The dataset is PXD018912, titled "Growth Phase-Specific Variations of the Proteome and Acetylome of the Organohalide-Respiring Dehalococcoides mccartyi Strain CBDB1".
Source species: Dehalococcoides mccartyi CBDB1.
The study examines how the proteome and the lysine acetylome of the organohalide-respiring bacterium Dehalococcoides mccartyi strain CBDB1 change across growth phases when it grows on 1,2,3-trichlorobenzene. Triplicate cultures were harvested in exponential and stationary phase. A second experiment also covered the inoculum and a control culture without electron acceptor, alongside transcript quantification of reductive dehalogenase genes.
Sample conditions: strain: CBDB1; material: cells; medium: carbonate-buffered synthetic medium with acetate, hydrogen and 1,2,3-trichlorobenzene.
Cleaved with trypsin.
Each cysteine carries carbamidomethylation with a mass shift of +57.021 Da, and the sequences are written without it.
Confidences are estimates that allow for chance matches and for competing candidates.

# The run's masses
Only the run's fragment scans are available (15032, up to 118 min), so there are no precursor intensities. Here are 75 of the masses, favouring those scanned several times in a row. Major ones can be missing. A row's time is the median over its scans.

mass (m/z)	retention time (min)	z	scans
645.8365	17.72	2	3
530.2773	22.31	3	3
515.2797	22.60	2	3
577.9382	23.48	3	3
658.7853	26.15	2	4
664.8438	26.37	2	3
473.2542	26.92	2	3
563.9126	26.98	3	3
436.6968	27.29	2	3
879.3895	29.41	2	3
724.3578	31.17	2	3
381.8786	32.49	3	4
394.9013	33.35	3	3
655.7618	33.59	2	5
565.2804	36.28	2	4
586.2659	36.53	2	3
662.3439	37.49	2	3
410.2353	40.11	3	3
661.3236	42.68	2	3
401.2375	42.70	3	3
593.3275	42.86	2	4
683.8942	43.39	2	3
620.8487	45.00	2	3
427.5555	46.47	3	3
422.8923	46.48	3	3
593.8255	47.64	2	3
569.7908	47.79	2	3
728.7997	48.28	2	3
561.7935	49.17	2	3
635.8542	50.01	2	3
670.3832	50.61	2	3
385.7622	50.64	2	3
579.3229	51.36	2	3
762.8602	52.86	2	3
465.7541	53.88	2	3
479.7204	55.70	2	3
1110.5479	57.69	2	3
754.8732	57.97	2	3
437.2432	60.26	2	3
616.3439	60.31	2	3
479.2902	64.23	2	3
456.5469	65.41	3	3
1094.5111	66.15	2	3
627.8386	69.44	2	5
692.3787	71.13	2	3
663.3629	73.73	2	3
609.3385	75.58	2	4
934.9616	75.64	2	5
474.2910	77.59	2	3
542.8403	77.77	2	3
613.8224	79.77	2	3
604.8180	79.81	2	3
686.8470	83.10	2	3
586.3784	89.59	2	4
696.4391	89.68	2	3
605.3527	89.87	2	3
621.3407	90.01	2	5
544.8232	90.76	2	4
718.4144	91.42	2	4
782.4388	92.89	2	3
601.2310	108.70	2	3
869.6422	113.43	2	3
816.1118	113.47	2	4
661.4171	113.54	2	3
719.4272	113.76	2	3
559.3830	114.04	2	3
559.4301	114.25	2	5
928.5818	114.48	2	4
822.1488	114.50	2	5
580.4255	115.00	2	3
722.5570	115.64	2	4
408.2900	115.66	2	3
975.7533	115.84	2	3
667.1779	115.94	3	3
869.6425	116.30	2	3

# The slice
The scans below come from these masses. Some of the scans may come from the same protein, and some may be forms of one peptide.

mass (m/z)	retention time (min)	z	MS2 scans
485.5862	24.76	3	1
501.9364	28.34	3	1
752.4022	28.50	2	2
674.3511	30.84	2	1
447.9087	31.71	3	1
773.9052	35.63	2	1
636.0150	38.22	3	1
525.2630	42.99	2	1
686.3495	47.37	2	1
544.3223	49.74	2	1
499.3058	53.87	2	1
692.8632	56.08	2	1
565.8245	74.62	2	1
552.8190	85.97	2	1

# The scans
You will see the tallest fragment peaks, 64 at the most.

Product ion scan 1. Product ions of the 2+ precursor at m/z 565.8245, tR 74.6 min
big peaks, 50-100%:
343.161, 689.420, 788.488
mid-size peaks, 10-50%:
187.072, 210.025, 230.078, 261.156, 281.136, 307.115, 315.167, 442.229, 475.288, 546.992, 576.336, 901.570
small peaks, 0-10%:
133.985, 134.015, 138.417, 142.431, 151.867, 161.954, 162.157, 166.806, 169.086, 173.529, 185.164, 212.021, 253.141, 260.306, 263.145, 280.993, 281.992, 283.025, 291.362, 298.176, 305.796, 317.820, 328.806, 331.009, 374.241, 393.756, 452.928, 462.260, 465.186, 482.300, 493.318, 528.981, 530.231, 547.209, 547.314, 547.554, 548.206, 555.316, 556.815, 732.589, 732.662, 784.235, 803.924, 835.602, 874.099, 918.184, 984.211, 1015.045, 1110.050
Interpretation: [+43.0058]-GELVITTINK [0.90]
Source protein: Phenylacetate-coenzyme A ligase (cbdbA988, A0A916KML4)
Annotation:
y2 261.156
y3 374.241
y4 475.288
y5 576.336
y6 689.420
y7 788.488
y8 901.570
b2 230.078
b3 343.161
b4 442.229
b5 555.316
a3 315.167
precursor-H2O++ 556.815

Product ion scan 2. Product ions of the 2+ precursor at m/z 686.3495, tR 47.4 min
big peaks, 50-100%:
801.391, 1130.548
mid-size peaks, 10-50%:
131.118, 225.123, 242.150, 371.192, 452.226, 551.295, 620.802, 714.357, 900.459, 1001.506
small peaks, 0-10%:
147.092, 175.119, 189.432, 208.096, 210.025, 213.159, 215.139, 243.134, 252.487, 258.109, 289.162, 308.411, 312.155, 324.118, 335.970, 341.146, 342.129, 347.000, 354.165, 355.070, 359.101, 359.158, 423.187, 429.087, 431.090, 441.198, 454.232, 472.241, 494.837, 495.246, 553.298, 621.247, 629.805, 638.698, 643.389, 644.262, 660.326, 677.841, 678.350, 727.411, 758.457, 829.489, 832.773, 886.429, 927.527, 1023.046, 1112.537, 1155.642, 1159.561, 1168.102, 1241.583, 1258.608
Interpretation: LQETVSYVYNR [0.99]
Source protein: Phenylacetate-coenzyme A ligase (cbdbA988, A0A916KML4)
Annotation:
y1 175.119
y2 289.162
y3 452.226
y4 551.295
y5 714.357
y6 801.391
y7 900.459
y8 1001.506
y9 1130.548
y10 1258.608
y10++ 629.805
b2 242.150
b3 371.192
b4 472.241
y9-H2O 1112.537
y10-NH3 1241.583
y10-H2O++ 620.802
b2-NH3 225.123
b3-NH3 354.165
b4-H2O 454.232
b5-H2O 553.298
precursor-NH3++ 677.841
int(QE) 258.109
int(QET-H2O) 341.146
int(QET) 359.158

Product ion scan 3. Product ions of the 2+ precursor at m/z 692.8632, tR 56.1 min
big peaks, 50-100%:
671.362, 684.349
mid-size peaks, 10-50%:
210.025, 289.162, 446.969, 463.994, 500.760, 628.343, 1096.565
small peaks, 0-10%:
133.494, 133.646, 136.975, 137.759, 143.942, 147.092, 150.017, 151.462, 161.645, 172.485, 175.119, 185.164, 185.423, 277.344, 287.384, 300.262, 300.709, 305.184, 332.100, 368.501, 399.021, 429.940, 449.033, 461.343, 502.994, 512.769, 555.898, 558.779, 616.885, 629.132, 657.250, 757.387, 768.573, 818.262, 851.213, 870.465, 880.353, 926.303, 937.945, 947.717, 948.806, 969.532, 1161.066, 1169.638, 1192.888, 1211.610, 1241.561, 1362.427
Interpretation: [+43.0058]-IIDRSELPENR [0.85] / something else [0.15]
Source protein: Phenylacetate-coenzyme A ligase (cbdbA988, A0A916KML4)
Annotation:
y1 175.119
y2 289.162
y8++ 500.760
b5 628.343
b6 757.387
b7 870.465
b9 1096.565
y10-NH3 1211.610
precursor-NH3++ 684.349

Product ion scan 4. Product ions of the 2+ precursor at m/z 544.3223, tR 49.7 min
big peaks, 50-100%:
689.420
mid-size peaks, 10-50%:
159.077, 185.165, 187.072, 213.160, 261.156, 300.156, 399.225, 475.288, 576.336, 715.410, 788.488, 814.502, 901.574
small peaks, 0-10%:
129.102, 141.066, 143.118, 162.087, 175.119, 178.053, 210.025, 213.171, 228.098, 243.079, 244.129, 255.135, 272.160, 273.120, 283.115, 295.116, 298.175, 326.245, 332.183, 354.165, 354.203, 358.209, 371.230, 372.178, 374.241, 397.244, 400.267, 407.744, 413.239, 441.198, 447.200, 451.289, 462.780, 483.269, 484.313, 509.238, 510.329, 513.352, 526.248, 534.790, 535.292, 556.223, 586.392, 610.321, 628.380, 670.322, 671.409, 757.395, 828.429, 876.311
Relative to scan 1, the neutral mass is about 43.00 Da lighter. Recurring here: scan 1's y2, y3, y4, y5, y6, y7 and y8. Moved by the same mass: that scan's b2 to 187.072, b3 to 300.156, b4 to 399.225.
Interpretation: GELVITTINK [0.99]
Source protein: Phenylacetate-coenzyme A ligase (cbdbA988, A0A916KML4)
Annotation:
y2 261.156
y3 374.241
y4 475.288
y5 576.336
y6 689.420
y7 788.488
y8 901.574
y8++ 451.289
b2 187.072
b3 300.156
b4 399.225
y1-H2O 129.102
y2-NH3 244.129
y6-H2O 671.409
a2 159.077
a3 272.160
a4 371.230
int(LV-CO) 185.165
int(LV) 213.160
int(LVI) 326.245

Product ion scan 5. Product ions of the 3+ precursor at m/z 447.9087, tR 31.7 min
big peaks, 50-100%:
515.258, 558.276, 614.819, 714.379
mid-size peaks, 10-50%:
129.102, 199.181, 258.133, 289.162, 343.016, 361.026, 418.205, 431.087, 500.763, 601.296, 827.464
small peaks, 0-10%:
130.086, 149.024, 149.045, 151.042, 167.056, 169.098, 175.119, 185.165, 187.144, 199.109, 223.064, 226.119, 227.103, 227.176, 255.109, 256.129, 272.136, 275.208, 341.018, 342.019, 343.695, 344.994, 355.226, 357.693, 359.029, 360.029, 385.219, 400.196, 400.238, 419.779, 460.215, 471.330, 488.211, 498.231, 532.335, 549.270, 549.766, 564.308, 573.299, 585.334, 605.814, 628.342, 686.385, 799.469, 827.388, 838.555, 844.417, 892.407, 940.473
Against scan 3, the neutral mass is about 43.01 Da lighter. The peaks in common include scan 3's y1, y2 and y8++. Shifted by that mass: that scan's b5 to 585.334, b6 to 714.379, b7 to 827.464.
Interpretation: IIDRSELPENR [0.99]
Source protein: Phenylacetate-coenzyme A ligase (cbdbA988, A0A916KML4)
Annotation:
y1 175.119
y2 289.162
y3 418.205
y4 515.258
y4++ 258.133
y5 628.342
y7 844.417
y8++ 500.763
y9++ 558.276
y10++ 614.819
b2 227.176
b5 585.334
b6 714.379
b6++ 357.693
b7 827.464
y2-NH3 272.136
y3-H2O 400.196
y4-NH3 498.231
y7-NH3 827.388
y9-H2O++ 549.270
y9-NH3++ 549.766
y10-H2O++ 605.814
a2 199.181
a6 686.385
a7 799.469
int(PE-CO) 199.109
int(PE) 227.103
int(IDR) 385.219
int(DRSE) 488.211

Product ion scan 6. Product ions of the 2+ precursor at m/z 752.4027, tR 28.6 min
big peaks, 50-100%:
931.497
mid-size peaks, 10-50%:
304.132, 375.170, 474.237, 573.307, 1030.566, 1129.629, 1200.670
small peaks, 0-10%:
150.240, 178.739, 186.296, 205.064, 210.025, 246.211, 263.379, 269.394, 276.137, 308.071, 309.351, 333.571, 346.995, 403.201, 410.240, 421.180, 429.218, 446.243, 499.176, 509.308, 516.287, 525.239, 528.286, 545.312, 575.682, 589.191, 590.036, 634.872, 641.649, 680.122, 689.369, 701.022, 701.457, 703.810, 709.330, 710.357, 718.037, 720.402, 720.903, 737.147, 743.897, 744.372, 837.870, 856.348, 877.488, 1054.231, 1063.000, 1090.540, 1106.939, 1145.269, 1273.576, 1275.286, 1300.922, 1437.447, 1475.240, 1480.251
Interpretation: M[+15.9949]GVAVVPASTGNTKR [0.90]
Source protein: Phenylacetate-coenzyme A ligase (cbdbA988, A0A916KML4)
Annotation:
y9 931.497
y10 1030.566
y11 1129.629
y12 1200.670
b2 205.064
b3 304.132
b4 375.170
b5 474.237
b6 573.307
b5-CH4SO 410.240
b6-CH4SO 509.308
a3 276.137
a5 446.243
a6 545.312
precursor-CH4SO++ 720.402
precursor-CH4SO++ 13C 720.903

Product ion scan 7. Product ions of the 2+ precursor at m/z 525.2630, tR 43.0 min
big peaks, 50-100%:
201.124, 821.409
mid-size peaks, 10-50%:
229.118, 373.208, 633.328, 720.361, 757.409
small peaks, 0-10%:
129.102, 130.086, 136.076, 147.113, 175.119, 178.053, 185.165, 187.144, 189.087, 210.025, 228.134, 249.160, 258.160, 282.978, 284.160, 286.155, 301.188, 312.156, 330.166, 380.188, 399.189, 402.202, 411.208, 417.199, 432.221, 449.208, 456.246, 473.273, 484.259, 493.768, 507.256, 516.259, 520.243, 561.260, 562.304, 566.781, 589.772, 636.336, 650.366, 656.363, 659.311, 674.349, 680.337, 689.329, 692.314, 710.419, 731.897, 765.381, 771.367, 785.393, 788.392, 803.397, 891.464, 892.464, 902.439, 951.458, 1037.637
Interpretation: DITSLM[+15.9949]PEK [0.99]
Source protein: Phenylacetate-coenzyme A ligase (cbdbA988, A0A916KML4)
Annotation:
y1 147.113
y3 373.208
y4 520.243
y5 633.328
y6 720.361
y7 821.409
y7++ 411.208
b2 229.118
b3 330.166
b4 417.199
y1-H2O 129.102
y1-NH3 130.086
y4-CH4SO 456.246
y6-CH4SO 656.363
y7-CH4SO 757.409
y7-H2O 803.397
y7-H2O++ 402.202
b3-H2O 312.156
b4-H2O 399.189
b6-H2O 659.311
a2 201.124
precursor-H2O++ 516.259
int(TS) 189.087
int(TSLM[+15.9949]) 449.208
Looks chimeric with: M[+15.9949]KDLNAVNIEGAER/3 at m/z 525.93, with y1 175.119, y4 432.221, y5 561.260, y6 674.349, b6 689.329, b7 788.392, b8 902.439

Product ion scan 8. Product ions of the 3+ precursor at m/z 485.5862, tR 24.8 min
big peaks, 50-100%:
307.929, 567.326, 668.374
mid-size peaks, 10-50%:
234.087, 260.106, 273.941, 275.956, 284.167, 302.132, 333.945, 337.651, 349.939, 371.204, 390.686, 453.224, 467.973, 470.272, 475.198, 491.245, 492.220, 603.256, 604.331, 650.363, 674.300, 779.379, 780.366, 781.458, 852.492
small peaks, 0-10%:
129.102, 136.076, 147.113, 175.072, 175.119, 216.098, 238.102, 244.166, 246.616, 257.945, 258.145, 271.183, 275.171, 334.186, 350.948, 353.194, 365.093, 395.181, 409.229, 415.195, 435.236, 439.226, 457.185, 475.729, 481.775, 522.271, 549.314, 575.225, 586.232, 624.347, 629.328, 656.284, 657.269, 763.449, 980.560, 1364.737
Interpretation: VCSQQAITPVHSK [0.99]
Source protein: Iron-sulfur cluster-binding protein (cbdbB43, A0A916KNF2)
Annotation:
y1 147.113
y3 371.204
y4 470.272
y5 567.326
y5++ 284.167
y6 668.374
y7 781.458
y8 852.492
y9 980.560
b2 260.106
b4 475.198
b5 603.256
b6 674.300
y1-H2O 129.102
y3-H2O 353.194
y5-H2O 549.314
y6-H2O 650.363
y7-H2O 763.449
y9-H2O++ 481.775
b4-H2O 457.185
b5-NH3 586.232
b6-H2O 656.284
b6-NH3 657.269
int(SQ) 216.098
int(PVH) 334.186
int(SQQA) 415.195
int(TPVH) 435.236

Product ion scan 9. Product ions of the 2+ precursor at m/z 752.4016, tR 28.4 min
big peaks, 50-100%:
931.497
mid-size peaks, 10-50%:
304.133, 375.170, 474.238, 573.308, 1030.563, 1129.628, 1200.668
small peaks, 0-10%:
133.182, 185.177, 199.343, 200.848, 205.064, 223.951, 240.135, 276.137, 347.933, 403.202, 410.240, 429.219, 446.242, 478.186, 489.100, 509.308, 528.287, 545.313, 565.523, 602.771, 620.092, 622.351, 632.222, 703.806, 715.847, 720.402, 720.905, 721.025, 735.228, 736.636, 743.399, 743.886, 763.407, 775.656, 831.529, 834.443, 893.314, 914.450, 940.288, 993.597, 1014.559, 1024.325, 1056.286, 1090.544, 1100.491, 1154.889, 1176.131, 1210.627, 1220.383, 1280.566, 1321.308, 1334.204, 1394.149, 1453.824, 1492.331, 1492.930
Same precursor as scan 6 and at about the same time. Shared peaks include that scan's b3, b4, b5, b6, y9, y10, y11 and y12.
Interpretation: M[+15.9949]GVAVVPASTGNTKR [0.99]
Source protein: Phenylacetate-coenzyme A ligase (cbdbA988, A0A916KML4)
Annotation:
y7 763.407
y8 834.443
y9 931.497
y10 1030.563
y11 1129.628
y12 1200.668
b2 205.064
b3 304.133
b4 375.170
b5 474.238
b6 573.308
b3-CH4SO 240.135
b5-CH4SO 410.240
b6-CH4SO 509.308
a3 276.137
a5 446.242
a6 545.313
precursor-CH4SO++ 720.402
precursor-H2O++ 743.399
precursor-NH3++ 743.886
precursor-CH4SO++ 13C 720.905

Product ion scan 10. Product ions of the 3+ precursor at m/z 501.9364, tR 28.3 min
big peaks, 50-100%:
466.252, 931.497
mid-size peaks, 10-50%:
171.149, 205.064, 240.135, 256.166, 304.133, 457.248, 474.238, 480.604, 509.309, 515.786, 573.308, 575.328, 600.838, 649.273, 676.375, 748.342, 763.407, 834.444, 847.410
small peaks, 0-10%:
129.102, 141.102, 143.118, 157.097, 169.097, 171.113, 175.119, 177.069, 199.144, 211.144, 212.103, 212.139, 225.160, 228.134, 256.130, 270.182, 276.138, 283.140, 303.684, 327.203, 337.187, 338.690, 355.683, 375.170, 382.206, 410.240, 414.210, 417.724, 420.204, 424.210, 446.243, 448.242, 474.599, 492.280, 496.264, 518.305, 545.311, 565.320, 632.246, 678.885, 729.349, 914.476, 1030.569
The same neutral mass as scan 9, in a different charge state and at about the same time. The peaks in common include scan 9's b3, b4, b5, b6, y7, y8, y9 and y10.
Interpretation: M[+15.9949]GVAVVPASTGNTKR [0.99]
Source protein: Phenylacetate-coenzyme A ligase (cbdbA988, A0A916KML4)
Annotation:
y1 175.119
y4 518.305
y5 575.328
y6 676.375
y6++ 338.690
y7 763.407
y7++ 382.206
y8 834.444
y8++ 417.724
y9 931.497
y9++ 466.252
y10 1030.569
y10++ 515.786
y11++ 565.320
y12++ 600.838
y14++ 678.885
b2 205.064
b3 304.133
b4 375.170
b5 474.238
b6 573.308
y9-NH3 914.476
y9-H2O++ 457.248
b3-CH4SO 240.135
b5-CH4SO 410.240
b6-CH4SO 509.309
a2 177.069
a3 276.138
a5 446.243
a6 545.311
precursor-CH4SO+++ 480.604
precursor-NH3+++ 496.264
int(GV-CO) 129.102
int(PA-CO) 141.102
int(VA-CO) 143.118
int(GV) 157.097
int(PA) 169.097
int(VA) 171.113
int(VV-CO) 171.149
int(VV) 199.144
int(GVA) 228.134
int(PAS) 256.130
int(VAV) 270.182
int(GVAV) 327.203

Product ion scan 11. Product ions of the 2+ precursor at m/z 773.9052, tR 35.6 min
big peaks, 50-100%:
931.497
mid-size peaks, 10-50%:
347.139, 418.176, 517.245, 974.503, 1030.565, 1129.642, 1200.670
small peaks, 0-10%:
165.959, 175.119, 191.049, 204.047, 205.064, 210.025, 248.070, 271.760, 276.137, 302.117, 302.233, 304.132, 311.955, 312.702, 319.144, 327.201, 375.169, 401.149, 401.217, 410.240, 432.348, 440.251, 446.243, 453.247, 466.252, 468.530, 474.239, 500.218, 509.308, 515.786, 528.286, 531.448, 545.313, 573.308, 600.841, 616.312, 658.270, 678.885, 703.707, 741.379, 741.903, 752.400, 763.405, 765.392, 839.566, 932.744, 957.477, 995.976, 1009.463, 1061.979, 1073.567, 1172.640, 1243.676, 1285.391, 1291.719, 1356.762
Relative to scan 6, the neutral mass is about 43.01 Da heavier. Shared peaks include that scan's y9, y10, y11 and y12. Shifted by that mass: scan 6's b2 to 248.070, b3 to 347.139, b4 to 418.176, b5 to 517.245, b6 to 616.312.
Interpretation: [+43.0058]-M[+15.9949]GVAVVPASTGNTKR [0.90]
Source protein: Phenylacetate-coenzyme A ligase (cbdbA988, A0A916KML4)
Annotation:
y1 175.119
y7 763.405
y9 931.497
y9++ 466.252
y10 1030.565
y10++ 515.786
y11 1129.642
y12 1200.670
y12++ 600.841
y14 1356.762
y14++ 678.885
b1 191.049
b2 248.070
b3 347.139
b4 418.176
b5 517.245
b6 616.312
b5-CH4SO 453.247
a3 319.144
precursor-CH4SO++ 741.903
precursor-NH3++ 765.392
int(GVAV) 327.201
int(GNTK) 401.217

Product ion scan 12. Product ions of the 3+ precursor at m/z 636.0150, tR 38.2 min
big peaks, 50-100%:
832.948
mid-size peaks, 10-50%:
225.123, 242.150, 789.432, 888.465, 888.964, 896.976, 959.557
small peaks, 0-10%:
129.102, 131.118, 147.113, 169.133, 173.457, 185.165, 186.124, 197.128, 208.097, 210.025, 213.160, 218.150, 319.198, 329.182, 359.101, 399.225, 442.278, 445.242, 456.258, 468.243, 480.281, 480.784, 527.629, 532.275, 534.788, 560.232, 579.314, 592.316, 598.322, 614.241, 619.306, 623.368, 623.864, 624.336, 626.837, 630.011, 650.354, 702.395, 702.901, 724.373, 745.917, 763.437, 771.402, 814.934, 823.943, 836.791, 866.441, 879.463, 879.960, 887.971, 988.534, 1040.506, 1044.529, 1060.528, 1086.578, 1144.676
Interpretation: IQSSSGTTGKPVIAPYTAK [0.99]
Source protein: Phenylacetate-coenzyme A ligase (cbdbA988, A0A916KML4)
Annotation:
y1 147.113
y2 218.150
y3 319.198
y5 579.314
y6 650.354
y7 763.437
y9 959.557
y9++ 480.281
y11 1144.676
y12++ 623.368
y14++ 702.395
y15++ 745.917
y16++ 789.432
y17++ 832.948
y18++ 896.976
y18+++ 598.322
b2 242.150
b3 329.182
b11 1044.529
y1-H2O 129.102
y17-H2O++ 823.943
y18-H2O++ 887.971
y18-NH3++ 888.465
b2-NH3 225.123
precursor-H2O+++ 630.011
int(PV-CO) 169.133
int(VI-CO) 185.165
int(GK) 186.124
int(PV) 197.128
int(VI) 213.160
int(IAPY) 445.242
y9++ 13C 480.784
y12++ 13C 623.864
y14++ 13C 702.901
y18-NH3++ 13C 888.964

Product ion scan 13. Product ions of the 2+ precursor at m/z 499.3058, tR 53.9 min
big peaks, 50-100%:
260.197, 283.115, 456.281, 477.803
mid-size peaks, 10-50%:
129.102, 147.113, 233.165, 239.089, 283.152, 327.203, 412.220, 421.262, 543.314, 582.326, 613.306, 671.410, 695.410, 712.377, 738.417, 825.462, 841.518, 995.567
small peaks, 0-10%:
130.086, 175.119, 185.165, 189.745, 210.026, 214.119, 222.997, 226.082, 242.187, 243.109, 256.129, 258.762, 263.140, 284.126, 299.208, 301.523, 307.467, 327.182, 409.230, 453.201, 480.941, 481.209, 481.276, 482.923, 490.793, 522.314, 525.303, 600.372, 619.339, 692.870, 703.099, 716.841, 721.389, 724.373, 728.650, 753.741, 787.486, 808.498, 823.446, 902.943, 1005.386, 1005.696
Interpretation: [+43.0058]-LGIKPADIK [0.90]
Source protein: Phenylacetate-coenzyme A ligase (cbdbA988, A0A916KML4)
Annotation:
y1 147.113
y2 260.197
y5 543.314
y6 671.410
y8 841.518
y8++ 421.262
b2 214.119
b3 327.203
b7 738.417
y1-NH3 130.086
y2-H2O 242.187
y5-H2O 525.303
b7-NH3 721.389
a1 129.102
a3 299.208
precursor-NH3++ 490.793
int(PAD) 284.126
int(KPAD) 412.220

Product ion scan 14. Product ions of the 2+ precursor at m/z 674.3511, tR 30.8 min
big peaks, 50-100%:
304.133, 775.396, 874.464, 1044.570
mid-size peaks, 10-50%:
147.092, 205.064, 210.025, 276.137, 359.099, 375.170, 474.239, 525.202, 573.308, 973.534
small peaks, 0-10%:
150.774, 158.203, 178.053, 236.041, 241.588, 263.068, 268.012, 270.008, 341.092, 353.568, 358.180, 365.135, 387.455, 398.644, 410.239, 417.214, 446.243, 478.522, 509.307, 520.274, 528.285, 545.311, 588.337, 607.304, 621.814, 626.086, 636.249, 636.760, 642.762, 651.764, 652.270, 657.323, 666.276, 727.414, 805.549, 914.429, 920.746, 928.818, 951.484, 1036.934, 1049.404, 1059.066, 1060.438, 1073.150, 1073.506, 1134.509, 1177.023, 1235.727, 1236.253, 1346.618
Against scan 10, this peptide measures about 156.10 Da lighter. The peaks in common include scan 10's b2, b3, b4, b5 and b6. Shifted by that mass: that scan's y6 to 520.274 (y5 here), y7 to 607.304 (y6 here), y9 to 775.396 (y8 here), y10 to 874.464 (y9 here).
Interpretation: M[+15.9949]GVAVVPASTGNTK [0.99]
Source protein: Phenylacetate-coenzyme A ligase (cbdbA988, A0A916KML4)
Annotation:
y5 520.274
y6 607.304
y8 775.396
y9 874.464
y10 973.534
y11 1044.570
b2 205.064
b3 304.133
b4 375.170
b5 474.239
b6 573.308
b5-CH4SO 410.239
b6-CH4SO 509.307
a3 276.137
a5 446.243
a6 545.311

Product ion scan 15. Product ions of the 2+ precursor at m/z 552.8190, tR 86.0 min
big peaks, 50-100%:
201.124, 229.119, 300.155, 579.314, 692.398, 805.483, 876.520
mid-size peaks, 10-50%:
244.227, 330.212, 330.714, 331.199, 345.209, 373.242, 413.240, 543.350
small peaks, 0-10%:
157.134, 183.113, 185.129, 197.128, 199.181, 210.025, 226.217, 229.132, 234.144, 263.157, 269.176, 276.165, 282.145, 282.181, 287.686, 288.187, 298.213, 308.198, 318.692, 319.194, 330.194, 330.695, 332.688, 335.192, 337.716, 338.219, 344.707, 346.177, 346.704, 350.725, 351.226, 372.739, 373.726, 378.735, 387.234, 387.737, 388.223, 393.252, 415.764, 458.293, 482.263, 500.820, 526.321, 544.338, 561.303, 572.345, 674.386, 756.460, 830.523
Interpretation: DLALLPFTSK [0.99]
Source protein: Phenylacetate-coenzyme A ligase (cbdbA988, A0A916KML4)
Annotation:
y2 234.144
y3 335.192
y4 482.263
y5 579.314
y6 692.398
y6++ 346.704
y7 805.483
y8 876.520
b2 229.119
b3 300.155
b4 413.240
b5 526.321
y5-H2O 561.303
y6-H2O 674.386
b3-H2O 282.145
a2 201.124
int(LA-CO) 157.134
int(LA) 185.129
int(LAL) 298.213
int(PFT) 346.177

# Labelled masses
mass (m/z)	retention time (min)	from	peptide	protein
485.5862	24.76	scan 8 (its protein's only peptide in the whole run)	VCSQQAITPVHSK	cbdbB43 (rests on one peptide)
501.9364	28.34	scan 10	M[+15.9949]GVAVVPASTGNTKR	cbdbA988
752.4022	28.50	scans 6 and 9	M[+15.9949]GVAVVPASTGNTKR	cbdbA988
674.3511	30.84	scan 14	M[+15.9949]GVAVVPASTGNTK	cbdbA988
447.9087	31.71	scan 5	IIDRSELPENR	cbdbA988
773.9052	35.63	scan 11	[+43.0058]-M[+15.9949]GVAVVPASTGNTKR	cbdbA988
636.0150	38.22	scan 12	IQSSSGTTGKPVIAPYTAK	cbdbA988
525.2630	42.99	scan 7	DITSLM[+15.9949]PEK	cbdbA988
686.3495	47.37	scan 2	LQETVSYVYNR	cbdbA988
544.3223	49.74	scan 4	GELVITTINK	cbdbA988
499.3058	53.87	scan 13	[+43.0058]-LGIKPADIK	cbdbA988
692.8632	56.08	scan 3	[+43.0058]-IIDRSELPENR	cbdbA988
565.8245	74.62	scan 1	[+43.0058]-GELVITTINK	cbdbA988
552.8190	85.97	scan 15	DLALLPFTSK	cbdbA988

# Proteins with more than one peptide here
- Scans 1, 2, 3, 4, 5, 6, 7, 9, 10, 11, 12, 13, 14 and 15: 9 peptides of Phenylacetate-coenzyme A ligase (cbdbA988, A0A916KML4). These scans cover residues 24-34, 45-53, 57-66, 88-106, 152-166, 281-290, 302-310 and 429-439 of its 439 residues.